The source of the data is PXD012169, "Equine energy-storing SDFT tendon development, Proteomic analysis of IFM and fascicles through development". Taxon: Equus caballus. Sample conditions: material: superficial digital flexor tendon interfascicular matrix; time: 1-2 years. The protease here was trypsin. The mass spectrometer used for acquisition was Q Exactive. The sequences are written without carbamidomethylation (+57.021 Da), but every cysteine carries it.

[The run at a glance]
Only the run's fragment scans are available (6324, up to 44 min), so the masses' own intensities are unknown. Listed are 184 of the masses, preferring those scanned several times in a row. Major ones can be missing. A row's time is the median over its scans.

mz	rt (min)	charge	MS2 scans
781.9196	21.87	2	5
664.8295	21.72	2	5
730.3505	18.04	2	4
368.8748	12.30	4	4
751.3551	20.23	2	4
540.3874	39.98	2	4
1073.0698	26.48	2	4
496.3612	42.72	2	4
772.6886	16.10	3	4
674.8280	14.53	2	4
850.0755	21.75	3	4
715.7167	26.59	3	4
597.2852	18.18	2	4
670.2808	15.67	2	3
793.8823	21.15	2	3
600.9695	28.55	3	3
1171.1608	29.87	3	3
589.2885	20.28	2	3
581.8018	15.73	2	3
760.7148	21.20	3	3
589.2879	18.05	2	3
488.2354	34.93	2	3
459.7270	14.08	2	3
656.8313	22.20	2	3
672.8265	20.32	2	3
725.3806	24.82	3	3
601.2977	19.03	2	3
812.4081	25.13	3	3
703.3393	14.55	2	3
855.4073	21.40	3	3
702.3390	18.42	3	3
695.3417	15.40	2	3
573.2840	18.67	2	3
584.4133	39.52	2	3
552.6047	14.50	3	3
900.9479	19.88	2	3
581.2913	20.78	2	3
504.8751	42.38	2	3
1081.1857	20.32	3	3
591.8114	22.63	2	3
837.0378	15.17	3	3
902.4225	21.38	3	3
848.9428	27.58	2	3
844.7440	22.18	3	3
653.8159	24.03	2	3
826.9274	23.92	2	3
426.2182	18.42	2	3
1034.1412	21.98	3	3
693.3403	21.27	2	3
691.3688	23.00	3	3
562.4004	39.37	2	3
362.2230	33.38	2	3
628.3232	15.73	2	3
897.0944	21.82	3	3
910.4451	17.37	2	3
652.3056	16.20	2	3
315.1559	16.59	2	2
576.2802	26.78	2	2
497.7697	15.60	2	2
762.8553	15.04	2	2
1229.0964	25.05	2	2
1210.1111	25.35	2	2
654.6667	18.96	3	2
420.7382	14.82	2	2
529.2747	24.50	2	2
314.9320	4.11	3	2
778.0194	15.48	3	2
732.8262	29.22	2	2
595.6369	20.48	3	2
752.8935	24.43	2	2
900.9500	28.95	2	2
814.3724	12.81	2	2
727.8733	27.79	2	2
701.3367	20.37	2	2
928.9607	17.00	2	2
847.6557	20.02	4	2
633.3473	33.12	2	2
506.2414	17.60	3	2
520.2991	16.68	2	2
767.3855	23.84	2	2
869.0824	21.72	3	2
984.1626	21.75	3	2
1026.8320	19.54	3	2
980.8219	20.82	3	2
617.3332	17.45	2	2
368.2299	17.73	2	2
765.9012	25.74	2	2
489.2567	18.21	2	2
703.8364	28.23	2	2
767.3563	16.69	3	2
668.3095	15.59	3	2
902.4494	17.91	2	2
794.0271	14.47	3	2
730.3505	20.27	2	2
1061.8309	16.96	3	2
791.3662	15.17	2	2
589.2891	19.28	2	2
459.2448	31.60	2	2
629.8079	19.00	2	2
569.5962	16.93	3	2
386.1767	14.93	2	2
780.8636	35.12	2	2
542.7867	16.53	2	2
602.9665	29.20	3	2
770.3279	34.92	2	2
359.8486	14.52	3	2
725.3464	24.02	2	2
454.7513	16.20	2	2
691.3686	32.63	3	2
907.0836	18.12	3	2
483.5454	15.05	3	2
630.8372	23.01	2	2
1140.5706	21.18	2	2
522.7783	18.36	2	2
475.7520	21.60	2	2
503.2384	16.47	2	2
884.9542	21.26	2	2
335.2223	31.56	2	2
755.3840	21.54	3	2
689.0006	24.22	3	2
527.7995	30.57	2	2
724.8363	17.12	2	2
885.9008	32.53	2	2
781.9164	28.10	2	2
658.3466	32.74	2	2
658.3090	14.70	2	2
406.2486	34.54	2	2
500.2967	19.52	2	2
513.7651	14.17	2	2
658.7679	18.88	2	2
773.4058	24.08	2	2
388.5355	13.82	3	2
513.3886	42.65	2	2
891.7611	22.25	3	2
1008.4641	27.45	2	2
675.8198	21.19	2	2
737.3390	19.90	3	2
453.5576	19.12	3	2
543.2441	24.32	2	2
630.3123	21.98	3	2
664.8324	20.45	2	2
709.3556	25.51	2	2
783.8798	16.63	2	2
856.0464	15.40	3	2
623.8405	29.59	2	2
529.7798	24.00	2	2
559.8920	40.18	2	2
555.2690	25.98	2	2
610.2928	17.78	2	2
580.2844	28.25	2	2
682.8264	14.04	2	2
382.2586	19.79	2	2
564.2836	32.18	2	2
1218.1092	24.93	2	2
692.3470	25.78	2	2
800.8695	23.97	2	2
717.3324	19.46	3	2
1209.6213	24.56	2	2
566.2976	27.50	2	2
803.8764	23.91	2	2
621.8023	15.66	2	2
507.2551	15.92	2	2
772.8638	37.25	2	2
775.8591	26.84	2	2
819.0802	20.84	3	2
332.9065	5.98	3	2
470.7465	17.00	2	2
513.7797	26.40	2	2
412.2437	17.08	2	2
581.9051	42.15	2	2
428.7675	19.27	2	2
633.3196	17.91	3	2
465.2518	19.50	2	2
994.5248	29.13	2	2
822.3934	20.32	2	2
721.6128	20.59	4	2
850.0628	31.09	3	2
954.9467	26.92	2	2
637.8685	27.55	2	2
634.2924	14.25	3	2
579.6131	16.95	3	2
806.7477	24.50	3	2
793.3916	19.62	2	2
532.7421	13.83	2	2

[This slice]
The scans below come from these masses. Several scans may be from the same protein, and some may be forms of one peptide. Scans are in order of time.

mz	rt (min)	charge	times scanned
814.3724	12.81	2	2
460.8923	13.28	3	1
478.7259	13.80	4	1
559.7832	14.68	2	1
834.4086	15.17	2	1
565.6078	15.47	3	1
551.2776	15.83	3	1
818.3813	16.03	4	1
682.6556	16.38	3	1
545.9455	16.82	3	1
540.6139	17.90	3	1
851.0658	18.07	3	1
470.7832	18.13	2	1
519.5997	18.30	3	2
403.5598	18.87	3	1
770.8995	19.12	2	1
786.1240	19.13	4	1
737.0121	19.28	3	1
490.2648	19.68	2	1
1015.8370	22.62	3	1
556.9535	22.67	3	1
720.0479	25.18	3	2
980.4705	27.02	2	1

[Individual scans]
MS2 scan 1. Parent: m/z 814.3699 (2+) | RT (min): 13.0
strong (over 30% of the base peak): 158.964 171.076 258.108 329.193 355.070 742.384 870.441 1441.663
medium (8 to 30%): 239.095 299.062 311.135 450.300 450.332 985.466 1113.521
Match: GEP[Oxidation]GSAGADGAP[Oxidation]GKDGPR (35%)
Protein: Collagen type III alpha 1 chain (COL3A1, A0A9L0T3T3), if the peptide is right
Fragment ions: 329.193 (y3), 742.384 (y7), 870.441 (y9), 985.466 (y10), 1113.521 (y12), 1441.663 (y16), 171.076 (internal P[Oxidation]G), 258.108 (internal P[Oxidation]GS)

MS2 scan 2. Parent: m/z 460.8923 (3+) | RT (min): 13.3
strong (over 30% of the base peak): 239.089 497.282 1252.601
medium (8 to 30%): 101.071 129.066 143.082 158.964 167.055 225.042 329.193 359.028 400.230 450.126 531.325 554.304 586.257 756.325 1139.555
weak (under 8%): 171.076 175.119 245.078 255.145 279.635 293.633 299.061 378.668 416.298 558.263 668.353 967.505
Match: none found

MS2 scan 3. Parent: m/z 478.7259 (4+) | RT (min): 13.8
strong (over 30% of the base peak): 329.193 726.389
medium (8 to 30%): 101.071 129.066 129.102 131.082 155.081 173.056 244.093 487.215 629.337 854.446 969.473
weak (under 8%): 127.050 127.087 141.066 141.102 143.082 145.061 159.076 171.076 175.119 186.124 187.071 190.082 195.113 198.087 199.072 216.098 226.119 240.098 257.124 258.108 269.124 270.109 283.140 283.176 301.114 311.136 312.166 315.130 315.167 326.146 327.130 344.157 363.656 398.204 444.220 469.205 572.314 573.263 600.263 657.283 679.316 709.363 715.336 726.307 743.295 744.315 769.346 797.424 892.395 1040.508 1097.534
Match: GDKGEP[Oxidation]GSAGADGAPGKDGPR (75%)
Protein: Collagen type III alpha 1 chain (COL3A1, A0A9L0T3T3), if the peptide is right
Fragment ions: 175.119 (y1), 329.193 (y3), 444.220 (y4), 572.314 (y5), 629.337 (y6), 726.389 (y7), 797.424 (y8), 854.446 (y9), 969.473 (y10), 1040.508 (y11), 1097.534 (y12), 173.056 (b2), 487.215 (b5), 600.263 (b6), 657.283 (b7), 744.315 (b8), 312.166 (y3-NH3), 709.363 (y7-NH3), 769.346 (y17-NH3^2), 283.140 (b3-H2O), 171.076 (b4-NH3^2), 469.205 (b5-H2O), 726.307 (b8-H2O), 363.656 (b8-H2O^2), 145.061 (a2), 101.071 (internal AG-CO), 127.087 (internal PG-CO), 129.066 (internal AG), 131.082 (internal SA-CO), 141.066 (internal SA-H2O), 155.081 (internal PG), 159.076 (internal SA), 186.124 (internal KG), 187.071 (internal GE), 198.087 (internal GSA-H2O), 216.098 (internal GSA), 226.119 (internal GAP), 240.098 (internal P[Oxidation]GS-H2O), 244.093 (internal GAD), 258.108 (internal P[Oxidation]GS), 270.109 (internal DGP), 283.176 (internal PGK), 301.114 (internal GADG), 315.130 (internal AGAD), 315.167 (internal KGE), 398.204 (internal PGKD)

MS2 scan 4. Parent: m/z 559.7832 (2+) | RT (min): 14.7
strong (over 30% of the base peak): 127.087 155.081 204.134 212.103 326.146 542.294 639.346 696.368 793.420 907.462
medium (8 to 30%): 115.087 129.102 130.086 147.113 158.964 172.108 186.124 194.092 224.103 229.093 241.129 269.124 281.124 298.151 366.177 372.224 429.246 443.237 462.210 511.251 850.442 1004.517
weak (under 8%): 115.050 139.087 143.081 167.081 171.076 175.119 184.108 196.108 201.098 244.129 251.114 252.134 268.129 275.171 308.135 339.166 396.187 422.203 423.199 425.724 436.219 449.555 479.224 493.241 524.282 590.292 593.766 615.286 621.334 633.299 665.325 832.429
Match: GGPGGPGPP[Oxidation]GPAGK (90%)
Protein: Collagen type III alpha 1 chain (COL3A1, A0A9L0T3T3)
Fragment ions: 147.113 (y1), 204.134 (y2), 275.171 (y3), 372.224 (y4), 429.246 (y5), 542.294 (y6), 639.346 (y7), 696.368 (y8), 793.420 (y9), 850.442 (y10), 425.724 (y10^2), 907.462 (y11), 1004.517 (y12), 115.050 (b2), 212.103 (b3), 269.124 (b4), 326.146 (b5), 423.199 (b6), 129.102 (y1-H2O), 130.086 (y1-NH3), 186.124 (y2-H2O), 194.092 (b3-H2O), 251.114 (b4-H2O), 308.135 (b5-H2O), 462.210 (b7-H2O), 184.108 (a3), 241.129 (a4), 298.151 (a5), 127.087 (internal GP-CO), 143.081 (internal P[Oxidation]G-CO), 155.081 (internal GP), 171.076 (internal P[Oxidation]G), 252.134 (internal PGP), 268.129 (internal GPP[Oxidation]), 339.166 (internal P[Oxidation]GPA), 366.177 (internal PGGPG), 396.187 (internal P[Oxidation]GPAG), 422.203 (internal PGPP[Oxidation]G), 436.219 (internal PP[Oxidation]GPA), 493.241 (internal PP[Oxidation]GPAG)

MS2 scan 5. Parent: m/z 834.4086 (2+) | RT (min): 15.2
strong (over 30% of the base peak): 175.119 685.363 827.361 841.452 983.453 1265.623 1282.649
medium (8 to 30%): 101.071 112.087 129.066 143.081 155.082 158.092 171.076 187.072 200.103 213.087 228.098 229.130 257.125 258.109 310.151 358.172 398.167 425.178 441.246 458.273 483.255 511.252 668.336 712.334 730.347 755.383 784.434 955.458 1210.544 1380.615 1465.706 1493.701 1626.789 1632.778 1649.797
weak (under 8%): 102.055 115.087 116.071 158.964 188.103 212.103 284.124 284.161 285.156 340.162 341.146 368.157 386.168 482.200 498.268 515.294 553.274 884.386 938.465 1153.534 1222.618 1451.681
Match: no reliable match

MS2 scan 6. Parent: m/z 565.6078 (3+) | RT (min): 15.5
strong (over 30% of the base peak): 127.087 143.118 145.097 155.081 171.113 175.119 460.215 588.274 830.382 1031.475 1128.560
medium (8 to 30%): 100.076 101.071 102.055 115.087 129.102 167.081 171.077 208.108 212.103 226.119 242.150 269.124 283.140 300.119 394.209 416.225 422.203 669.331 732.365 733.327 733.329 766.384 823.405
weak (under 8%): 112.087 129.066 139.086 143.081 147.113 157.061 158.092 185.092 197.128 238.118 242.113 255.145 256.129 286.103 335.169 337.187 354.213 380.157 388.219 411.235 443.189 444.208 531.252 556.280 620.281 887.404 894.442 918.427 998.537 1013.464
Match: not identified

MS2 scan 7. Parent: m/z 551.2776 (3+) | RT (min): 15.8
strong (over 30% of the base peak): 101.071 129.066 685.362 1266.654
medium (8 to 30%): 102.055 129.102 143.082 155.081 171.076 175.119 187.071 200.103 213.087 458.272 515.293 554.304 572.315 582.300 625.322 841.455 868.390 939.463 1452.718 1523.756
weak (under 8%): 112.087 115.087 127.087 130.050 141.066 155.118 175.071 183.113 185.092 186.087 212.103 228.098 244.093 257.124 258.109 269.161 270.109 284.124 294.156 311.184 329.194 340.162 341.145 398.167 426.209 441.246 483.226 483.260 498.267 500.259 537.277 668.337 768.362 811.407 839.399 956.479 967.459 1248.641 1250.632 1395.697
Match: GAAGEPGRDGVP[Oxidation]GGP[Oxidation]GIR (75%)
Protein: Collagen type III alpha 1 chain (COL3A1, A0A9L0T3T3), if the peptide is right
Fragment ions: 175.119 (y1), 458.272 (y4), 515.293 (y5), 572.315 (y6), 685.362 (y7), 841.455 (y9), 956.479 (y10), 1266.654 (y13), 1395.697 (y14), 1452.718 (y15), 1523.756 (y16), 129.066 (b2), 200.103 (b3), 257.124 (b4), 868.390 (b10), 967.459 (b11), 441.246 (y4-NH3), 498.267 (y5-NH3), 668.337 (y7-NH3), 1248.641 (y13-H2O), 625.322 (y13-NH3^2), 340.162 (b8-NH3^2), 101.071 (a2), 939.463 (a11), 115.087 (internal AA-CO), 127.087 (internal PG-CO), 143.082 (internal AA), 155.081 (internal PG), 171.076 (internal P[Oxidation]G), 187.071 (internal GE), 228.098 (internal P[Oxidation]GG), 258.109 (internal AGE), 284.124 (internal GEP), 311.184 (internal PGR), 341.145 (internal GEPG), 398.167 (internal P[Oxidation]GGP[Oxidation]G), 426.209 (internal PGRD), 582.300 (internal PGRDGV), 102.055 (imm. E), 112.087 (imm. R-NH3)

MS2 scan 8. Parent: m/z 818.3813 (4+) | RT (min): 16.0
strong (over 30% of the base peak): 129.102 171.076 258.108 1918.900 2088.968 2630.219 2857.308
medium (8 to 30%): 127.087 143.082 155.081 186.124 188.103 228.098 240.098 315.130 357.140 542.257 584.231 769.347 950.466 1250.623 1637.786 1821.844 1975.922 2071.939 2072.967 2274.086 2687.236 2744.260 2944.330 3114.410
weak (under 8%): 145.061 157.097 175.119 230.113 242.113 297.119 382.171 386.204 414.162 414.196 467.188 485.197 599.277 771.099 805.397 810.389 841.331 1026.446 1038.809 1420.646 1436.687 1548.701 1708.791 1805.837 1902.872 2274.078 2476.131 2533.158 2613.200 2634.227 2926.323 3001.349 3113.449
Match: GVP[Oxidation]GSP[Oxidation]GGPGSDGKP[Oxidation]GPP[Oxidation]GSQGESGRP[Oxidation]GPPGPSGP[Oxidation]R (45%) or GVP[Oxidation]GSP[Oxidation]GGPGSDGKP[Oxidation]GP[Oxidation]PGSQGESGRP[Oxidation]GPP[Oxidation]GPSGPR (25%)
Same sequence; the site is what is uncertain.
Protein: Collagen type III alpha 1 chain (COL3A1, A0A9L0T3T3), if the peptide is right
Fragment ions for the first candidate: 175.119 (y1), 950.466 (y10), 1250.623 (y13), 1436.687 (y15), 1708.791 (y18), 1821.844 (y19), 1918.900 (y20), 1975.922 (y21), 2088.968 (y22), 2274.086 (y24), 2476.131 (y26), 2533.158 (y27), 2630.219 (y28), 2687.236 (y29), 2744.260 (y30), 2857.308 (y31), 2944.330 (y32), 3001.349 (y33), 3114.410 (y34), 1038.809 (y34^3), 157.097 (b2), 414.196 (b5), 2926.323 (b33), 1548.701 (b35^2), 2071.939 (y22-NH3), 2613.200 (y28-NH3), 1420.646 (y31-NH3^2), 129.102 (a2), 386.204 (a5), 127.087 (internal GP-CO), 143.082 (internal P[Oxidation]G-CO), 145.061 (internal GS), 155.081 (internal GP), 171.076 (internal P[Oxidation]G), 186.124 (internal GK), 228.098 (internal P[Oxidation]GG), 240.098 (internal P[Oxidation]GS-H2O), 242.113 (internal PGS), 258.108 (internal P[Oxidation]GS), 297.119 (internal QGE-H2O), 315.130 (internal QGE), 357.140 (internal PGSD), 382.171 (internal P[Oxidation]GGPG), 414.162 (internal PGSDG), 485.197 (internal P[Oxidation]GSP[Oxidation]GG), 542.257 (internal PGSDGK)

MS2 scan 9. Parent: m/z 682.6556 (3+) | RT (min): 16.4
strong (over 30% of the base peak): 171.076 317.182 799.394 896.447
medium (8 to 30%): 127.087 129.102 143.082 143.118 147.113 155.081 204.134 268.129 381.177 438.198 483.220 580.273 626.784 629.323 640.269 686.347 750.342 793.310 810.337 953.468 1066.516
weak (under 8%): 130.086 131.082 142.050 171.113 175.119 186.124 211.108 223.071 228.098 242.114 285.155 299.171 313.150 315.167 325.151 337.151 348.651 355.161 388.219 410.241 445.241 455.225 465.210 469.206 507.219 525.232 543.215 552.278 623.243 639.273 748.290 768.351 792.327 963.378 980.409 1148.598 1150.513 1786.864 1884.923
Match: GLP[Oxidation]GPP[Oxidation]GSNGNP[Oxidation]GPP[Oxidation]GPSGAP[Oxidation]GK (60%)
Protein: Collagen type III alpha 1 chain (COL3A1, A0A9L0T3T3), if the peptide is right
Fragment ions: 147.113 (y1), 204.134 (y2), 317.182 (y3), 388.219 (y4), 445.241 (y5), 629.323 (y7), 315.167 (y7^2), 686.347 (y8), 799.394 (y9), 896.447 (y10), 953.468 (y11), 1066.516 (y12), 171.113 (b2), 1150.513 (b13), 129.102 (y1-H2O), 130.086 (y1-NH3), 186.124 (y2-H2O), 299.171 (y3-H2O), 143.118 (a2), 127.087 (internal GP-CO), 143.082 (internal P[Oxidation]G-CO), 155.081 (internal GP), 171.076 (internal P[Oxidation]G), 211.108 (internal PP[Oxidation]), 228.098 (internal NP[Oxidation]), 242.114 (internal GPS), 268.129 (internal P[Oxidation]GP), 313.150 (internal PSGA), 325.151 (internal GPP[Oxidation]G), 355.161 (internal PP[Oxidation]GS), 381.177 (internal P[Oxidation]GPP[Oxidation]), 438.198 (internal P[Oxidation]GPP[Oxidation]G), 469.206 (internal PP[Oxidation]GSN), 483.220 (internal P[Oxidation]GPSGA), 525.232 (internal P[Oxidation]GPP[Oxidation]GS), 543.215 (internal P[Oxidation]GSNGN)

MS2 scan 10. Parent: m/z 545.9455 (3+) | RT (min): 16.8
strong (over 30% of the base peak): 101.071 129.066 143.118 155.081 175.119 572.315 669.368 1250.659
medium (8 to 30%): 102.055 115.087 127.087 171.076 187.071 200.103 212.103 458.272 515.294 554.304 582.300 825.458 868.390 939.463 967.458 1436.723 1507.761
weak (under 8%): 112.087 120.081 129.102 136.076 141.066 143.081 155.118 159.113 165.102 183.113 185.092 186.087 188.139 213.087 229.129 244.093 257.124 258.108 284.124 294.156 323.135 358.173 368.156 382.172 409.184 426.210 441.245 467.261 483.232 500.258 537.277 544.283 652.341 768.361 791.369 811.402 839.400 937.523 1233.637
Match: GAAGEPGRDGVPGGP[Oxidation]GIR (70%)
Protein: Collagen type III alpha 1 chain (COL3A1, A0A9L0T3T3), if the peptide is right
Fragment ions: 175.119 (y1), 458.272 (y4), 515.294 (y5), 572.315 (y6), 669.368 (y7), 825.458 (y9), 1250.659 (y13), 1436.723 (y15), 1507.761 (y16), 129.066 (b2), 200.103 (b3), 257.124 (b4), 868.390 (b10), 967.458 (b11), 441.245 (y4-NH3), 652.341 (y7-NH3), 1233.637 (y13-NH3), 368.156 (b5-H2O), 101.071 (a2), 229.129 (a4), 939.463 (a11), 115.087 (internal AA-CO), 127.087 (internal PG-CO), 143.081 (internal AA), 155.081 (internal PG), 171.076 (internal GP[Oxidation]), 187.071 (internal GE), 212.103 (internal PGG), 258.108 (internal AGE), 284.124 (internal GEP), 382.172 (internal PGGP[Oxidation]G), 426.210 (internal PGRD), 483.232 (internal PGRDG), 582.300 (internal PGRDGV), 102.055 (imm. E), 112.087 (imm. R-NH3)

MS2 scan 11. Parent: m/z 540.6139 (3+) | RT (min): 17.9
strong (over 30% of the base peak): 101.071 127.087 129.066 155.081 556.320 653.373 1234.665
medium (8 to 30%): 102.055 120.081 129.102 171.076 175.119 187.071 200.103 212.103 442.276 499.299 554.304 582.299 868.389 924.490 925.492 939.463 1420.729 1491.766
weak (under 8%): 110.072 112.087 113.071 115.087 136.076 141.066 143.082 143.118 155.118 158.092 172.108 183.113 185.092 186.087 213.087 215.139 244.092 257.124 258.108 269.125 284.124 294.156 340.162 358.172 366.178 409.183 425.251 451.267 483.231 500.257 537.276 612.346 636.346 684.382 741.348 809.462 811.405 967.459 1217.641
Match: GAAGEPGRDGVPGGPGIR (99%)
Protein: Collagen type III alpha 1 chain (COL3A1, A0A9L0T3T3)
Fragment ions: 175.119 (y1), 442.276 (y4), 499.299 (y5), 556.320 (y6), 653.373 (y7), 809.462 (y9), 924.490 (y10), 1234.665 (y13), 1420.729 (y15), 1491.766 (y16), 129.066 (b2), 200.103 (b3), 257.124 (b4), 868.389 (b10), 967.459 (b11), 158.092 (y1-NH3), 425.251 (y4-NH3), 636.346 (y7-NH3), 1217.641 (y13-NH3), 340.162 (b8-NH3^2), 101.071 (a2), 172.108 (a3), 939.463 (a11), 115.087 (internal AA-CO), 127.087 (internal PG-CO), 143.082 (internal AA), 155.081 (internal PG), 187.071 (internal GE), 212.103 (internal PGG), 258.108 (internal AGE), 269.125 (internal GGPG), 284.124 (internal GEP), 366.178 (internal PGGPG), 483.231 (internal PGRDG), 582.299 (internal PGRDGV), 102.055 (imm. E), 112.087 (imm. R-NH3)

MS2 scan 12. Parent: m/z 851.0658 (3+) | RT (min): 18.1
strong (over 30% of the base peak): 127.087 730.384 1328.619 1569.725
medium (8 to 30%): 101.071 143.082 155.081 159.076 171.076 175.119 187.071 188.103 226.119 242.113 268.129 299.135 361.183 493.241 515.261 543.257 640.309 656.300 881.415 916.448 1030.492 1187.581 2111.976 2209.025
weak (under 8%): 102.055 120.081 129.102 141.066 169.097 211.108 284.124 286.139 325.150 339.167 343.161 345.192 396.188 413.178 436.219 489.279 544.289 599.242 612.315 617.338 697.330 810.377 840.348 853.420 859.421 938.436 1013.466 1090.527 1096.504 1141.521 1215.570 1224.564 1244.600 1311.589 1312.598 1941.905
Match: GEVGPP[Oxidation]GPAGFP[Oxidation]GAP[Oxidation]GQNGEP[Oxidation]GAKGER (70%)
Protein: Collagen type III alpha 1 chain (COL3A1, A0A9L0T3T3), if the peptide is right
Fragment ions: 175.119 (y1), 361.183 (y3), 489.279 (y4), 617.338 (y6), 730.384 (y7), 859.421 (y8), 916.448 (y9), 1030.492 (y10), 1215.570 (y12), 1328.619 (y13), 1569.725 (y16), 1941.905 (y20), 2111.976 (y22), 2209.025 (y23), 187.071 (b2), 286.139 (b3), 343.161 (b4), 1013.466 (y10-NH3), 1141.521 (y11-NH3), 1311.589 (y13-NH3), 656.300 (y13-NH3^2), 1096.504 (y23-NH3^2), 268.129 (b3-H2O), 325.150 (b4-H2O), 159.076 (a2), 127.087 (internal GP-CO), 143.082 (internal P[Oxidation]G-CO), 155.081 (internal GP), 169.097 (internal PA), 171.076 (internal P[Oxidation]G), 211.108 (internal PP[Oxidation]), 226.119 (internal GPA), 242.113 (internal P[Oxidation]GA), 299.135 (internal P[Oxidation]GQ), 339.167 (internal P[Oxidation]GPA), 396.188 (internal P[Oxidation]GPAG), 413.178 (internal P[Oxidation]GQN), 436.219 (internal PP[Oxidation]GPA), 493.241 (internal PP[Oxidation]GPAG), 543.257 (internal P[Oxidation]GPAGF), 599.242 (internal P[Oxidation]GQNGE), 101.071 (imm. Q), 102.055 (imm. E), 120.081 (imm. F), 1312.598 (y13-NH3 13C)

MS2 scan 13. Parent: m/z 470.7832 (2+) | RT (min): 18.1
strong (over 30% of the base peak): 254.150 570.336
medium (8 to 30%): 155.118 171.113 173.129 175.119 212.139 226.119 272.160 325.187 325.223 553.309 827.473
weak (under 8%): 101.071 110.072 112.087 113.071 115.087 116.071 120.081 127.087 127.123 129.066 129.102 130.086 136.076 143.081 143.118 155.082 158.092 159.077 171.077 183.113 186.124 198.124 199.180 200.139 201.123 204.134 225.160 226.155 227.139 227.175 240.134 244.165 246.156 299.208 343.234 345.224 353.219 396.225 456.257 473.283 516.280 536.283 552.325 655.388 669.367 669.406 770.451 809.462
Match: LGTVPQVAR (99%)
Protein: Basement membrane-specific heparan sulfate proteoglycan core protein (HSPG2, F7C0I7)
Fragment ions: 175.119 (y1), 246.156 (y2), 345.224 (y3), 473.283 (y4), 570.336 (y5), 669.406 (y6), 770.451 (y7), 827.473 (y8), 171.113 (b2), 272.160 (b3), 158.092 (y1-NH3), 456.257 (y4-NH3), 553.309 (y5-NH3), 809.462 (y8-H2O), 254.150 (b3-H2O), 353.219 (b4-H2O), 143.118 (a2), 244.165 (a3), 159.077 (internal GT), 173.129 (internal TV-CO), 183.113 (internal TV-H2O), 198.124 (internal PQ-CO), 201.123 (internal TV), 226.119 (internal PQ), 325.187 (internal VPQ), 396.225 (internal PQVA), 101.071 (imm. Q), 112.087 (imm. R-NH3)

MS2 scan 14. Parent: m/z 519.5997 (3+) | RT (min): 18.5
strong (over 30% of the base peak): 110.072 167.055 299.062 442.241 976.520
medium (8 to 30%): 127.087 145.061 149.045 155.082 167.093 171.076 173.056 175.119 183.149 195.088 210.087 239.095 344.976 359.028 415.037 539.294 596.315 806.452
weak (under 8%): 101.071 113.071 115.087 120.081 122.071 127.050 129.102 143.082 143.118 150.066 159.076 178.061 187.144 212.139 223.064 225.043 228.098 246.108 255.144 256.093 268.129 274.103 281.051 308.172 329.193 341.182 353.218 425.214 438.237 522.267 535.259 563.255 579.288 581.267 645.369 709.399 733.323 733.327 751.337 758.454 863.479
Match: DGTLGHP[Oxidation]GPIGPP[Oxidation]GPR (75%)
Protein: Collagen type III alpha 1 chain (COL3A1, A0A9L0T3T3), if the peptide is right
Fragment ions: 175.119 (y1), 329.193 (y3), 442.241 (y4), 539.294 (y5), 596.315 (y6), 709.399 (y7), 806.452 (y8), 863.479 (y9), 976.520 (y10), 173.056 (b2), 274.103 (b3), 581.267 (b6), 751.337 (b8), 255.144 (y2-NH3), 425.214 (y4-NH3), 522.267 (y5-NH3), 579.288 (y6-NH3), 256.093 (b3-H2O), 563.255 (b6-H2O), 733.327 (b8-H2O), 145.061 (a2), 246.108 (a3), 268.129 (internal P[Oxidation]GP), 308.172 (internal LGH), 438.237 (internal P[Oxidation]GPIG), 110.072 (imm. H)

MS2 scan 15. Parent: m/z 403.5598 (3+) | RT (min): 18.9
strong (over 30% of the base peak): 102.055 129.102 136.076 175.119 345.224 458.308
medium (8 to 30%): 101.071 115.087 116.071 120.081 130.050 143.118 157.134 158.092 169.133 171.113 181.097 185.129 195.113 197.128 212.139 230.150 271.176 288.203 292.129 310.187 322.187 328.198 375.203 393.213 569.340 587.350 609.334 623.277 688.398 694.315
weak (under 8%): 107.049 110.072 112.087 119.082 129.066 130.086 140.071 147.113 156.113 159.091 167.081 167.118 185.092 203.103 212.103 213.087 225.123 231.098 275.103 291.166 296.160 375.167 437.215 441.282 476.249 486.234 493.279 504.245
Match: TKYQTELGLR (98%)
Protein: IF rod domain-containing protein (A0A9L0RWW3)
Fragment ions: 175.119 (y1), 288.203 (y2), 345.224 (y3), 458.308 (y4), 587.350 (y5), 688.398 (y6), 230.150 (b2), 393.213 (b3), 158.092 (y1-NH3), 271.176 (y2-NH3), 328.198 (y3-NH3), 441.282 (y4-NH3), 569.340 (y5-H2O), 212.139 (b2-H2O), 375.203 (b3-H2O), 504.245 (b4-NH3), 143.118 (internal LG-CO), 171.113 (internal LG), 203.103 (internal TE-CO), 213.087 (internal TE-H2O), 231.098 (internal TE), 292.129 (internal YQ), 101.071 (imm. Q), 102.055 (imm. E), 112.087 (imm. R-NH3), 136.076 (imm. Y)

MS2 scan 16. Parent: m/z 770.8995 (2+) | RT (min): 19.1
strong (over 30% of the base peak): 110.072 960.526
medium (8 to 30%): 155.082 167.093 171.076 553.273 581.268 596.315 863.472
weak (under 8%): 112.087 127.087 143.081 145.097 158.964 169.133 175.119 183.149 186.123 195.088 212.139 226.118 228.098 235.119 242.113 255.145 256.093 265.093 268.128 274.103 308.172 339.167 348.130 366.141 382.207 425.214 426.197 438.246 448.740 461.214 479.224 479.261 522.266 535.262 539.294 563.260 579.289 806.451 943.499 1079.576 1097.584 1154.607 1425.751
Match: DGTLGHPGPIGPP[Oxidation]GPR (70%)
Protein: Collagen type III alpha 1 chain (COL3A1, A0A9L0T3T3), if the peptide is right
Fragment ions: 175.119 (y1), 539.294 (y5), 596.315 (y6), 806.451 (y8), 863.472 (y9), 960.526 (y10), 1097.584 (y11), 1154.607 (y12), 1425.751 (y15), 274.103 (b3), 581.268 (b6), 255.145 (y2-NH3), 425.214 (y4-NH3), 522.266 (y5-NH3), 579.289 (y6-NH3), 943.499 (y10-NH3), 256.093 (b3-H2O), 426.197 (b5-H2O), 563.260 (b6-H2O), 553.273 (a6), 127.087 (internal PG-CO), 143.081 (internal P[Oxidation]G-CO), 155.082 (internal PG), 167.093 (internal GH-CO), 171.076 (internal P[Oxidation]G), 195.088 (internal GH), 235.119 (internal HP), 268.128 (internal GPP[Oxidation]), 308.172 (internal LGH), 110.072 (imm. H), 112.087 (imm. R-NH3)

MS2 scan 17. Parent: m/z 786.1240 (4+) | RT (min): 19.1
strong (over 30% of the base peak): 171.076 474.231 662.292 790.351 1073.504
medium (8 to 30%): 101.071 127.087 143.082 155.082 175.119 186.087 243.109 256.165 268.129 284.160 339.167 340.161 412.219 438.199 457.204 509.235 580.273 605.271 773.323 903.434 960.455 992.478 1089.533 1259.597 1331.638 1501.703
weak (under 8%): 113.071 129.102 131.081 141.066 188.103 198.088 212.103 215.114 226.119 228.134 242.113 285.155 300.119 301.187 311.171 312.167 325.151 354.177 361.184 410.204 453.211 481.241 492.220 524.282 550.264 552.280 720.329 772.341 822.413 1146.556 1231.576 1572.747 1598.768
Match: GGAGPP[Oxidation]GPEGGKGPAGAP[Oxidation]GPP[Oxidation]GAAGTP[Oxidation]GLQGMP[Oxidation]GER (65%)
Protein: Collagen type III alpha 1 chain (COL3A1, A0A9L0T3T3), if the peptide is right
Fragment ions: 175.119 (y1), 361.184 (y3), 474.231 (y4), 605.271 (y5), 662.292 (y6), 790.351 (y7), 903.434 (y8), 960.455 (y9), 1073.504 (y10), 1231.576 (y12), 1146.556 (y25^2), 186.087 (b3), 243.109 (b4), 340.161 (b5), 453.211 (b6), 1331.638 (b17), 1501.703 (b19), 1598.768 (b20), 457.204 (y4-NH3), 772.341 (y7-H2O), 773.323 (y7-NH3), 492.220 (b7-H2O), 215.114 (a4), 312.167 (a5), 127.087 (internal GP-CO), 143.082 (internal AA), 155.082 (internal GP), 171.076 (internal P[Oxidation]G), 226.119 (internal AGP), 242.113 (internal GAP[Oxidation]), 268.129 (internal GPP[Oxidation]), 284.160 (internal P[Oxidation]GL), 300.119 (internal P[Oxidation]GE), 325.151 (internal GPP[Oxidation]G), 339.167 (internal AGPP[Oxidation]), 410.204 (internal PAGAP[Oxidation]), 412.219 (internal P[Oxidation]GLQ), 438.199 (internal P[Oxidation]GPP[Oxidation]G), 509.235 (internal P[Oxidation]GPP[Oxidation]GA), 101.071 (imm. Q)

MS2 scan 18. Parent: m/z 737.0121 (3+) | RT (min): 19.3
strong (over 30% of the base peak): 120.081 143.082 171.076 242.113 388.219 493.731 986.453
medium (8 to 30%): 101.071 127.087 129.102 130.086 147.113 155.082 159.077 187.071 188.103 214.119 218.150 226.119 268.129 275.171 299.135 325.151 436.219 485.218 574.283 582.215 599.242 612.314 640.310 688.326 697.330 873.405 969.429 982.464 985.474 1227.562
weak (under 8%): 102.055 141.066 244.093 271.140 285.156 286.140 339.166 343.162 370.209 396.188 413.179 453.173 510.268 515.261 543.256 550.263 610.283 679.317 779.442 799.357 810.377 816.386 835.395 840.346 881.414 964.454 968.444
Match: GEVGPP[Oxidation]GPAGFP[Oxidation]GAP[Oxidation]GQNGEP[Oxidation]GAK (70%)
Protein: Collagen type III alpha 1 chain (COL3A1, A0A9L0T3T3), if the peptide is right
Fragment ions: 147.113 (y1), 218.150 (y2), 275.171 (y3), 388.219 (y4), 574.283 (y6), 688.326 (y7), 816.386 (y8), 873.405 (y9), 986.453 (y10), 493.731 (y10^2), 1227.562 (y13), 187.071 (b2), 286.140 (b3), 343.162 (b4), 610.283 (b7), 835.395 (b10), 982.464 (b11), 129.102 (y1-H2O), 130.086 (y1-NH3), 370.209 (y4-H2O), 799.357 (y8-NH3), 968.444 (y10-H2O), 969.429 (y10-NH3), 485.218 (y10-NH3^2), 268.129 (b3-H2O), 325.151 (b4-H2O), 964.454 (b11-H2O), 159.077 (a2), 127.087 (internal GP-CO), 143.082 (internal P[Oxidation]G-CO), 155.082 (internal GP), 171.076 (internal P[Oxidation]G), 226.119 (internal GPA), 242.113 (internal P[Oxidation]GA), 299.135 (internal P[Oxidation]GQ), 339.166 (internal P[Oxidation]GPA), 396.188 (internal P[Oxidation]GPAG), 413.179 (internal P[Oxidation]GQN), 436.219 (internal PP[Oxidation]GPA), 543.256 (internal P[Oxidation]GPAGF), 599.242 (internal P[Oxidation]GQNGE), 101.071 (imm. Q), 102.055 (imm. E), 120.081 (imm. F)

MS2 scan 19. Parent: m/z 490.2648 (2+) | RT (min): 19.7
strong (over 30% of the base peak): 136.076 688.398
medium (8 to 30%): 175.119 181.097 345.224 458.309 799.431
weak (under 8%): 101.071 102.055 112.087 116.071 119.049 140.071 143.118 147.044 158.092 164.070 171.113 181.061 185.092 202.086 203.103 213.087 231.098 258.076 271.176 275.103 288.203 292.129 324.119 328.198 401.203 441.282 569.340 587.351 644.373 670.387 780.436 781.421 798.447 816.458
Compared with scan 15, the neutral mass is about 229.14 Da lighter. Shared peaks include that scan's y1, y2, y3, y4, y5 and y6.
Match: YQTELGLR (99%)
Protein: IF rod domain-containing protein (A0A9L0RWW3)
Fragment ions: 175.119 (y1), 288.203 (y2), 345.224 (y3), 458.309 (y4), 587.351 (y5), 688.398 (y6), 816.458 (y7), 292.129 (b2), 158.092 (y1-NH3), 271.176 (y2-NH3), 328.198 (y3-NH3), 441.282 (y4-NH3), 569.340 (y5-H2O), 670.387 (y6-H2O), 798.447 (y7-H2O), 799.431 (y7-NH3), 275.103 (b2-NH3), 143.118 (internal LG-CO), 171.113 (internal LG), 203.103 (internal TE-CO), 213.087 (internal TE-H2O), 231.098 (internal TE), 401.203 (internal TELG), 101.071 (imm. Q), 102.055 (imm. E), 112.087 (imm. R-NH3), 136.076 (imm. Y)

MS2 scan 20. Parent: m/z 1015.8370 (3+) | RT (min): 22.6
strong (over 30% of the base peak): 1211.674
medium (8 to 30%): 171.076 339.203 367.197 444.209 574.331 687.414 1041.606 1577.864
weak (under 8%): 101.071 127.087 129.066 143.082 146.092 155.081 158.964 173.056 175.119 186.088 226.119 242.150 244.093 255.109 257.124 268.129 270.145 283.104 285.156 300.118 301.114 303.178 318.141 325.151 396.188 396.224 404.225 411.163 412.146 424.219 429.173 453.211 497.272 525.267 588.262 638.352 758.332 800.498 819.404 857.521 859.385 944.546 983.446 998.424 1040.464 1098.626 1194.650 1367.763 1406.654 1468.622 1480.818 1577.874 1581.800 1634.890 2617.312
Match: GDAGQP[Oxidation]GEKGSP[Oxidation]GP[Oxidation]QGPP[Oxidation]GVP[Oxidation]GPSGLIGITGAR (65%)
Protein: Collagen type III alpha 1 chain (COL3A1, A0A9L0T3T3), if the peptide is right
Fragment ions: 175.119 (y1), 303.178 (y3), 404.225 (y4), 574.331 (y6), 687.414 (y7), 800.498 (y8), 857.521 (y9), 944.546 (y10), 1041.606 (y11), 1098.626 (y12), 1211.674 (y13), 1367.763 (y15), 1480.818 (y16), 1577.864 (y17), 1634.890 (y18), 2617.312 (y28), 173.056 (b2), 244.093 (b3), 301.114 (b4), 429.173 (b5), 1468.622 (b16), 1194.650 (y13-NH3), 283.104 (b4-H2O), 411.163 (b5-H2O), 412.146 (b5-NH3), 127.087 (internal GP-CO), 129.066 (internal AG), 143.082 (internal P[Oxidation]G-CO), 155.081 (internal GP), 171.076 (internal P[Oxidation]G), 186.088 (internal GQ), 257.124 (internal AGQ), 268.129 (internal GPP[Oxidation]), 270.145 (internal P[Oxidation]GV), 300.118 (internal P[Oxidation]GE), 325.151 (internal GPP[Oxidation]G), 367.197 (internal PP[Oxidation]GV), 396.188 (internal P[Oxidation]QGP), 525.267 (internal P[Oxidation]GPSGL), 101.071 (imm. Q)

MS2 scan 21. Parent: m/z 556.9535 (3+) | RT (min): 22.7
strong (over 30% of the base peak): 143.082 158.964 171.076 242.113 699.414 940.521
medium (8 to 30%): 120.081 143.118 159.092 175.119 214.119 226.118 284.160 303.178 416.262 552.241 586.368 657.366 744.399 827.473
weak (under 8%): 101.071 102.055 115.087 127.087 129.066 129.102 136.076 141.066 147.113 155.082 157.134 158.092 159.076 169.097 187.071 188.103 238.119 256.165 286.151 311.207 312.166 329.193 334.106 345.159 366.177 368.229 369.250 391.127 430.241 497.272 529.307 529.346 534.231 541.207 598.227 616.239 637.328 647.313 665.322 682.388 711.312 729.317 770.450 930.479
Match: GEM[Oxidation]GPAGIP[Oxidation]GAP[Oxidation]GLIGAR (90%)
Protein: Collagen type III alpha 1 chain (COL3A1, A0A9L0T3T3)
Fragment ions: 175.119 (y1), 303.178 (y3), 416.262 (y4), 529.346 (y5), 586.368 (y6), 699.414 (y7), 770.450 (y8), 827.473 (y9), 940.521 (y10), 187.071 (b2), 334.106 (b3), 391.127 (b4), 616.239 (b7), 729.317 (b8), 158.092 (y1-NH3), 286.151 (y3-NH3), 682.388 (y7-NH3), 541.207 (b6-H2O), 552.241 (b7-CH4SO), 598.227 (b7-H2O), 665.322 (b8-CH4SO), 711.312 (b8-H2O), 159.076 (a2), 226.118 (internal GPA), 242.113 (internal P[Oxidation]GA), 284.160 (internal GIP[Oxidation]), 102.055 (imm. E)

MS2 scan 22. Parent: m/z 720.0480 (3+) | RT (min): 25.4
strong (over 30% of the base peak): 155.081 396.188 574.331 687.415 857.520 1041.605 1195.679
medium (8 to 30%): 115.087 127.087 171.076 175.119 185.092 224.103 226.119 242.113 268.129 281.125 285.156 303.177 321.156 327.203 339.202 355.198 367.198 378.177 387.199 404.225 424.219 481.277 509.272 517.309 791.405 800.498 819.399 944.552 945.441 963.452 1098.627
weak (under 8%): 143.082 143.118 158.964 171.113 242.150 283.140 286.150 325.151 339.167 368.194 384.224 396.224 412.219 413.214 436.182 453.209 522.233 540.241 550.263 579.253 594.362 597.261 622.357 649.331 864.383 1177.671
Match: GSPGP[Oxidation]QGPP[Oxidation]GVPGPSGLIGITGAR (40%) or GSP[Oxidation]GPQGPP[Oxidation]GVPGPSGLIGITGAR (25%)
Same sequence; the site is what is uncertain.
Protein: Collagen type III alpha 1 chain (COL3A1, A0A9L0T3T3), if the peptide is right
Fragment ions for the first candidate: 175.119 (y1), 303.177 (y3), 404.225 (y4), 517.309 (y5), 574.331 (y6), 687.415 (y7), 800.498 (y8), 857.520 (y9), 944.552 (y10), 1041.605 (y11), 1098.627 (y12), 1195.679 (y13), 242.113 (b3), 540.241 (b6), 597.261 (b7), 864.383 (b10), 963.452 (b11), 286.150 (y3-NH3), 387.199 (y4-NH3), 1177.671 (y13-H2O), 224.103 (b3-H2O), 281.125 (b4-H2O), 522.233 (b6-H2O), 579.253 (b7-H2O), 945.441 (b11-H2O), 127.087 (internal PG-CO), 143.082 (internal GP[Oxidation]-CO), 143.118 (internal GL-CO), 155.081 (internal PG), 171.076 (internal GP[Oxidation]), 171.113 (internal GL), 185.092 (internal SP), 268.129 (internal PGP[Oxidation]), 283.140 (internal QGP), 325.151 (internal GPP[Oxidation]G), 339.167 (internal PGPS), 355.198 (internal PSGL), 367.198 (internal PP[Oxidation]GV), 396.188 (internal PGP[Oxidation]Q), 424.219 (internal P[Oxidation]GVPG), 453.209 (internal PGP[Oxidation]QG), 509.272 (internal PGPSGL), 550.263 (internal PGP[Oxidation]QGP)

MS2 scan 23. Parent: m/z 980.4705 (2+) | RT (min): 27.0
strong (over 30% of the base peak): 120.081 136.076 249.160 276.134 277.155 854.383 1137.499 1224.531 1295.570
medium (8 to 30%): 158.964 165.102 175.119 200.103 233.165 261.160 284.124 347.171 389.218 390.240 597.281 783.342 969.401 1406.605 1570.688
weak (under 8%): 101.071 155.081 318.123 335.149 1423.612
Match: LYIFQASPADAGEYVCR (99%)
Protein: Basement membrane-specific heparan sulfate proteoglycan core protein (HSPG2, F7C0I7)
Fragment ions: 175.119 (y1), 335.149 (y2), 597.281 (y4), 783.342 (y6), 854.383 (y7), 969.401 (y8), 1137.499 (y10), 1224.531 (y11), 1295.570 (y12), 1570.688 (y14), 277.155 (b2), 390.240 (b3), 318.123 (y2-NH3), 1406.605 (y13-NH3), 249.160 (a2), 200.103 (internal QA), 233.165 (internal IF-CO), 261.160 (internal IF), 276.134 (internal FQ), 284.124 (internal PAD), 347.171 (internal FQA), 389.218 (internal IFQ), 101.071 (imm. Q), 120.081 (imm. F), 136.076 (imm. Y)

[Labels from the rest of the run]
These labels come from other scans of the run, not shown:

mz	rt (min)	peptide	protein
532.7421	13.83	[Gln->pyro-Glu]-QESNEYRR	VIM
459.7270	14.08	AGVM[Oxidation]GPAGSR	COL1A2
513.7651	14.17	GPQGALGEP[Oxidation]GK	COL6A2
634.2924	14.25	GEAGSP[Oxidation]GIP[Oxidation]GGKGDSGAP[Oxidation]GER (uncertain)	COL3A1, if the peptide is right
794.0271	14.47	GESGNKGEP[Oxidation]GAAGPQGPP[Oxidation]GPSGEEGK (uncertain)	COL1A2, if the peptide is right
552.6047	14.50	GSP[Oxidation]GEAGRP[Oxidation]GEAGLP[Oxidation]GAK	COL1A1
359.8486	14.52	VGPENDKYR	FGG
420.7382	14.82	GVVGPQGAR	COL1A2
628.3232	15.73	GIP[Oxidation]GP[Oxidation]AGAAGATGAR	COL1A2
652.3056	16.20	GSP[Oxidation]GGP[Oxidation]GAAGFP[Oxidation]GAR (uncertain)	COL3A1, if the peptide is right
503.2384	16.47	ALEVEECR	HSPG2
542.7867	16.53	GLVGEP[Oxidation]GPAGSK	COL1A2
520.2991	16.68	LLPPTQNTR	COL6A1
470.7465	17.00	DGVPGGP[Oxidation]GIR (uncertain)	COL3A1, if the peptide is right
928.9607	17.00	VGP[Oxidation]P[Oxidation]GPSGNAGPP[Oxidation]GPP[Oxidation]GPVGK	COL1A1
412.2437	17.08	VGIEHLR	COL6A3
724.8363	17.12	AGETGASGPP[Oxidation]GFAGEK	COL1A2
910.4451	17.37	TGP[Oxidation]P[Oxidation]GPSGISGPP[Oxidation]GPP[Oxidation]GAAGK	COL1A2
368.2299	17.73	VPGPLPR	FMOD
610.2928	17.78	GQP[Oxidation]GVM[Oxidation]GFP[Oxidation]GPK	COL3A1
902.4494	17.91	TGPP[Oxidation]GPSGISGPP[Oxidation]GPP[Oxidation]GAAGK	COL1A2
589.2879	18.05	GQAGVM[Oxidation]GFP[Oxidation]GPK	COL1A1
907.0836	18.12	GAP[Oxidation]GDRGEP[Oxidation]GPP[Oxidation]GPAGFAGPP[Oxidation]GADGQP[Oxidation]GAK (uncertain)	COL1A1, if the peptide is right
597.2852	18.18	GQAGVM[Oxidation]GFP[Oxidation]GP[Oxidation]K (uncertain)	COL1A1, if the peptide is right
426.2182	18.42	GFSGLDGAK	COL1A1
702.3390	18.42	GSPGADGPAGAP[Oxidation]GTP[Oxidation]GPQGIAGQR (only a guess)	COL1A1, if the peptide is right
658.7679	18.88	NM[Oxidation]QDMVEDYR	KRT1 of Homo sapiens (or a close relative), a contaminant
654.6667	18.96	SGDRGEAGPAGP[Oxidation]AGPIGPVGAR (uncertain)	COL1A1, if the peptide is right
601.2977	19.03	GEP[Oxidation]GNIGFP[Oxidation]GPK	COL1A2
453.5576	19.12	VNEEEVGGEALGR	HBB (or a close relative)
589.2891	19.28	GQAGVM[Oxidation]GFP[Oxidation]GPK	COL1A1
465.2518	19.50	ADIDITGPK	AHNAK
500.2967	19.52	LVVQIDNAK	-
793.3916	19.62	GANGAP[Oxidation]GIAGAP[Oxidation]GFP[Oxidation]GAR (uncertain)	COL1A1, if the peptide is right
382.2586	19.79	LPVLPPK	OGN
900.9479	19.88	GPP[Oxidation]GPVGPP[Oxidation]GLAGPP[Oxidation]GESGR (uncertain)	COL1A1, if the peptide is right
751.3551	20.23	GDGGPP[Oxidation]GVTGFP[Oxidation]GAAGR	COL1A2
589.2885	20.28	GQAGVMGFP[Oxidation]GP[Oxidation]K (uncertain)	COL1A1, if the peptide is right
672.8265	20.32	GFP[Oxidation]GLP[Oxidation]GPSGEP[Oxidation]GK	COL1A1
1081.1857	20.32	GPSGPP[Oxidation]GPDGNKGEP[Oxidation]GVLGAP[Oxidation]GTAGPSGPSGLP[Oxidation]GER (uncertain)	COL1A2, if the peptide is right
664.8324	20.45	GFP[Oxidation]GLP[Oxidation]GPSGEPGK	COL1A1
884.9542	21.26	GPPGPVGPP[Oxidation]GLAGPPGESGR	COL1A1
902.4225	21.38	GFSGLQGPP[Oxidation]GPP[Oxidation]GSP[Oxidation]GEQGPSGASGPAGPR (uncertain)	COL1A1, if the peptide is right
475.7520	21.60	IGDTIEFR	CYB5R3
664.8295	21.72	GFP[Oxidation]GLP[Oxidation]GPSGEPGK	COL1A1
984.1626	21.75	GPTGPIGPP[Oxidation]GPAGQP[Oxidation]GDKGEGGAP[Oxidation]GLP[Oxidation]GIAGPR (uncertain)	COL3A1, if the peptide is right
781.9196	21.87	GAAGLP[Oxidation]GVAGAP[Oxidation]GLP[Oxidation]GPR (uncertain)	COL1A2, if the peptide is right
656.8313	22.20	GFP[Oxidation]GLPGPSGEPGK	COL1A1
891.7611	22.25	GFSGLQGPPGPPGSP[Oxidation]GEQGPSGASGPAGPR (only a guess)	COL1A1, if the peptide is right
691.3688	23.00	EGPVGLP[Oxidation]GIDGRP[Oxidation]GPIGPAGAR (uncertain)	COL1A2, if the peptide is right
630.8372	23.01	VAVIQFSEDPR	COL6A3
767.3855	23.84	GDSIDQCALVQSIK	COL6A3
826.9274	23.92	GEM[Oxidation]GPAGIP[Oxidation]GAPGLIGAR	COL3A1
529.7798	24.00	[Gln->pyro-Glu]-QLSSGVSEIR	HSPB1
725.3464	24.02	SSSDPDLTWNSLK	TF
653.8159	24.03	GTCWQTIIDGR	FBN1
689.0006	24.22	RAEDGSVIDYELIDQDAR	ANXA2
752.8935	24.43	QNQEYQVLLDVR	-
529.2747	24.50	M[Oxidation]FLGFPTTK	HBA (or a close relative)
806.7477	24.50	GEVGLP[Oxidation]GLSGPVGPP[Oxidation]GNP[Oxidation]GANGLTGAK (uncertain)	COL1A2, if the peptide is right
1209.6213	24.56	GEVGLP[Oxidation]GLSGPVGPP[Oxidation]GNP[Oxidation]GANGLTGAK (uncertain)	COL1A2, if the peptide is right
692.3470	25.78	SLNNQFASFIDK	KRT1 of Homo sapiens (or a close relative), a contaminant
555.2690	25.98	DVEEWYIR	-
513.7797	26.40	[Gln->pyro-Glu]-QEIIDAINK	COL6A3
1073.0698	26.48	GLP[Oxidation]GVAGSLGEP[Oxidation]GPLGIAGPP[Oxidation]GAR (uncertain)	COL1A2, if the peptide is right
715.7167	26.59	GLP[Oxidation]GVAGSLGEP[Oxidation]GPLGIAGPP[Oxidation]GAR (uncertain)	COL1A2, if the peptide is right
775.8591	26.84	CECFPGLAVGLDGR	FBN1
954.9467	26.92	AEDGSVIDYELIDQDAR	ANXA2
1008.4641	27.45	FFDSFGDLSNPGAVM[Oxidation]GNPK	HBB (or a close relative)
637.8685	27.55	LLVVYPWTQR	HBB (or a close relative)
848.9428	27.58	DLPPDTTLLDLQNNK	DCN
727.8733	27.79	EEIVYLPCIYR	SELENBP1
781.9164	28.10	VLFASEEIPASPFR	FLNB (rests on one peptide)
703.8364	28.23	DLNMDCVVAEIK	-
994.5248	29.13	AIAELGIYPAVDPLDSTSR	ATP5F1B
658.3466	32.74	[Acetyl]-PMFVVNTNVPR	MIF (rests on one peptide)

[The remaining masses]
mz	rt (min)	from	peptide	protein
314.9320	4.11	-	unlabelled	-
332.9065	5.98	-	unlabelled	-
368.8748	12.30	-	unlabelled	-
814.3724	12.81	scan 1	GEP[Oxidation]GSAGADGAP[Oxidation]GKDGPR (only a guess)	COL3A1, if the peptide is right
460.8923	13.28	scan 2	unlabelled	-
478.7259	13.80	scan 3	GDKGEP[Oxidation]GSAGADGAPGKDGPR (uncertain)	COL3A1, if the peptide is right
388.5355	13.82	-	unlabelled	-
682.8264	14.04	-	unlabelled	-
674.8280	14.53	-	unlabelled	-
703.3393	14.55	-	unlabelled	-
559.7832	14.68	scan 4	GGPGGPGPP[Oxidation]GPAGK	COL3A1
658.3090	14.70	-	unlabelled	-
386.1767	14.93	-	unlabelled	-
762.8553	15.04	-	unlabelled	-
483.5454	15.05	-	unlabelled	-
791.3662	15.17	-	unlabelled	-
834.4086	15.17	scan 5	unlabelled	-
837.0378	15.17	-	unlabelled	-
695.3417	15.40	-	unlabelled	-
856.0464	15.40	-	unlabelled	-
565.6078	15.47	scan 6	unlabelled	-
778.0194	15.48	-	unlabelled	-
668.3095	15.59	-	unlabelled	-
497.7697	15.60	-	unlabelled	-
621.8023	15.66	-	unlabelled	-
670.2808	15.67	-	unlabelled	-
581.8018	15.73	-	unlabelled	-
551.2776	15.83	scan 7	GAAGEPGRDGVP[Oxidation]GGP[Oxidation]GIR (uncertain)	COL3A1, if the peptide is right
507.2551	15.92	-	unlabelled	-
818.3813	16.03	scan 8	GVP[Oxidation]GSP[Oxidation]GGPGSDGKP[Oxidation]GPP[Oxidation]GSQGESGRP[Oxidation]GPPGPSGP[Oxidation]R (only a guess)	COL3A1, if the peptide is right
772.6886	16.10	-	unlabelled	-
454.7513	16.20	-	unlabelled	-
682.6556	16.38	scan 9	GLP[Oxidation]GPP[Oxidation]GSNGNP[Oxidation]GPP[Oxidation]GPSGAP[Oxidation]GK (uncertain)	COL3A1, if the peptide is right
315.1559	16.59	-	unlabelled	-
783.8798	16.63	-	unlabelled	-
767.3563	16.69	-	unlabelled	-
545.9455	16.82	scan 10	GAAGEPGRDGVPGGP[Oxidation]GIR (uncertain)	COL3A1, if the peptide is right
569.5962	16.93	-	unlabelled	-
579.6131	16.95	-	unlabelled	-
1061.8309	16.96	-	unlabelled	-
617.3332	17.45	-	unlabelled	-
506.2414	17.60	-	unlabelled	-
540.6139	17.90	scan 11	GAAGEPGRDGVPGGPGIR	COL3A1
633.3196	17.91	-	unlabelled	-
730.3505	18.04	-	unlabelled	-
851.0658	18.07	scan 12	GEVGPP[Oxidation]GPAGFP[Oxidation]GAP[Oxidation]GQNGEP[Oxidation]GAKGER (uncertain)	COL3A1, if the peptide is right
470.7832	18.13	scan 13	LGTVPQVAR	HSPG2
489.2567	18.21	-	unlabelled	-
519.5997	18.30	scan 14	DGTLGHP[Oxidation]GPIGPP[Oxidation]GPR (uncertain)	COL3A1, if the peptide is right
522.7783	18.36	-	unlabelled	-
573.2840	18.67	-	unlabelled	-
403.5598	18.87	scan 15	TKYQTELGLR	IF rod domain-containing protein (A0A9L0RWW3)
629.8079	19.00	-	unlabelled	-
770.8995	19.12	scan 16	DGTLGHPGPIGPP[Oxidation]GPR (uncertain)	COL3A1, if the peptide is right
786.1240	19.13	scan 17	GGAGPP[Oxidation]GPEGGKGPAGAP[Oxidation]GPP[Oxidation]GAAGTP[Oxidation]GLQGMP[Oxidation]GER (uncertain)	COL3A1, if the peptide is right
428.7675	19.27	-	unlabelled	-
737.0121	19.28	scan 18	GEVGPP[Oxidation]GPAGFP[Oxidation]GAP[Oxidation]GQNGEP[Oxidation]GAK (uncertain)	COL3A1, if the peptide is right
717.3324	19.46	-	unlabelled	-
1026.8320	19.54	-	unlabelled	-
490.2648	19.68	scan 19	YQTELGLR	IF rod domain-containing protein (A0A9L0RWW3)
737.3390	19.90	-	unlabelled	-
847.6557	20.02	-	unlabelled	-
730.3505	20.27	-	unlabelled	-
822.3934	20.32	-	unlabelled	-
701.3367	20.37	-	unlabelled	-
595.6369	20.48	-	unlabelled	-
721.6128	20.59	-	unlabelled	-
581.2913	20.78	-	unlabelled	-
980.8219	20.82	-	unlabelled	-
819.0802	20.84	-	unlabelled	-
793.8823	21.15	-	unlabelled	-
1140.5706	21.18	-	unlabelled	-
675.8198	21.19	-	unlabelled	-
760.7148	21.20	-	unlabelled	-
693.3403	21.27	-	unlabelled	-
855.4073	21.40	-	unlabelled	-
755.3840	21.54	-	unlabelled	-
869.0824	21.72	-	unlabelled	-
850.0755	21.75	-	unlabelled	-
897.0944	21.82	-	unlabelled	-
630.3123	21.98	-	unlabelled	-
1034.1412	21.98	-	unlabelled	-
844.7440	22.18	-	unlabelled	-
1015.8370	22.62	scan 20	GDAGQP[Oxidation]GEKGSP[Oxidation]GP[Oxidation]QGPP[Oxidation]GVP[Oxidation]GPSGLIGITGAR (uncertain)	COL3A1, if the peptide is right
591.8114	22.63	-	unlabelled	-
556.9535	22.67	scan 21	GEM[Oxidation]GPAGIP[Oxidation]GAP[Oxidation]GLIGAR	COL3A1
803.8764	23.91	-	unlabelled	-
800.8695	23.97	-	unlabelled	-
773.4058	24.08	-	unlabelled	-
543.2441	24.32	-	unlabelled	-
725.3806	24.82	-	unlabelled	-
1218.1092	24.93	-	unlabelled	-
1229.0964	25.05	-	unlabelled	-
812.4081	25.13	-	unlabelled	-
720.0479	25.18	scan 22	GSPGP[Oxidation]QGPP[Oxidation]GVPGPSGLIGITGAR (only a guess)	COL3A1, if the peptide is right
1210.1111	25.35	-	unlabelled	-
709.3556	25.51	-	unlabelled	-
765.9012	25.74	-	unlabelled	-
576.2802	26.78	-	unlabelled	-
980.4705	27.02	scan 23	LYIFQASPADAGEYVCR	HSPG2
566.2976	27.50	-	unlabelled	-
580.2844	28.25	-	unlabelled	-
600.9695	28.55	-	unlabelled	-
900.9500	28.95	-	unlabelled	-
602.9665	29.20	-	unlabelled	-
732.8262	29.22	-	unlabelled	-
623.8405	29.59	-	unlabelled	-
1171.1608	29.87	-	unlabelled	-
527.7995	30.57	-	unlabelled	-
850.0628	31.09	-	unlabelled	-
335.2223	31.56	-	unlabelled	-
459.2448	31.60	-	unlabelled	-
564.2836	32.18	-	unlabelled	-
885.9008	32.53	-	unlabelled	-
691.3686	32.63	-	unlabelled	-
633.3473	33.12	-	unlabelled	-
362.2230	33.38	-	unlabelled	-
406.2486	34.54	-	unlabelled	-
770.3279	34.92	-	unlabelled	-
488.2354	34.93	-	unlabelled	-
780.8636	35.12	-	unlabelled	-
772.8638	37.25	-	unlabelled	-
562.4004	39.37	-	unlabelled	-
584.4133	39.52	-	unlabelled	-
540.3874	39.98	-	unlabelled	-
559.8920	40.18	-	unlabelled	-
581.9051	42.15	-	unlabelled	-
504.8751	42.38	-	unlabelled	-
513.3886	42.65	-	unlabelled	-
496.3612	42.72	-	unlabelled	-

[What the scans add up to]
- Scans 4, 11 and 21: 3 peptides of Collagen type III alpha 1 chain (COL3A1, A0A9L0T3T3). These scans cover residues 393-410, 516-533 and 594-607 of its 1463 residues. Scans 1, 3, 7, 8, 9, 10, 12, 14, 16, 17, 18, 20 and 22 may belong here too.
- Scans 13 and 23: 2 peptides of Basement membrane-specific heparan sulfate proteoglycan core protein (HSPG2, F7C0I7). These scans cover residues 189-197 and 2309-2325 of its 4423 residues.
- Scans 15 and 19: 2 peptides of IF rod domain-containing protein (A0A9L0RWW3). These scans cover residues 32-41 of its 218 residues.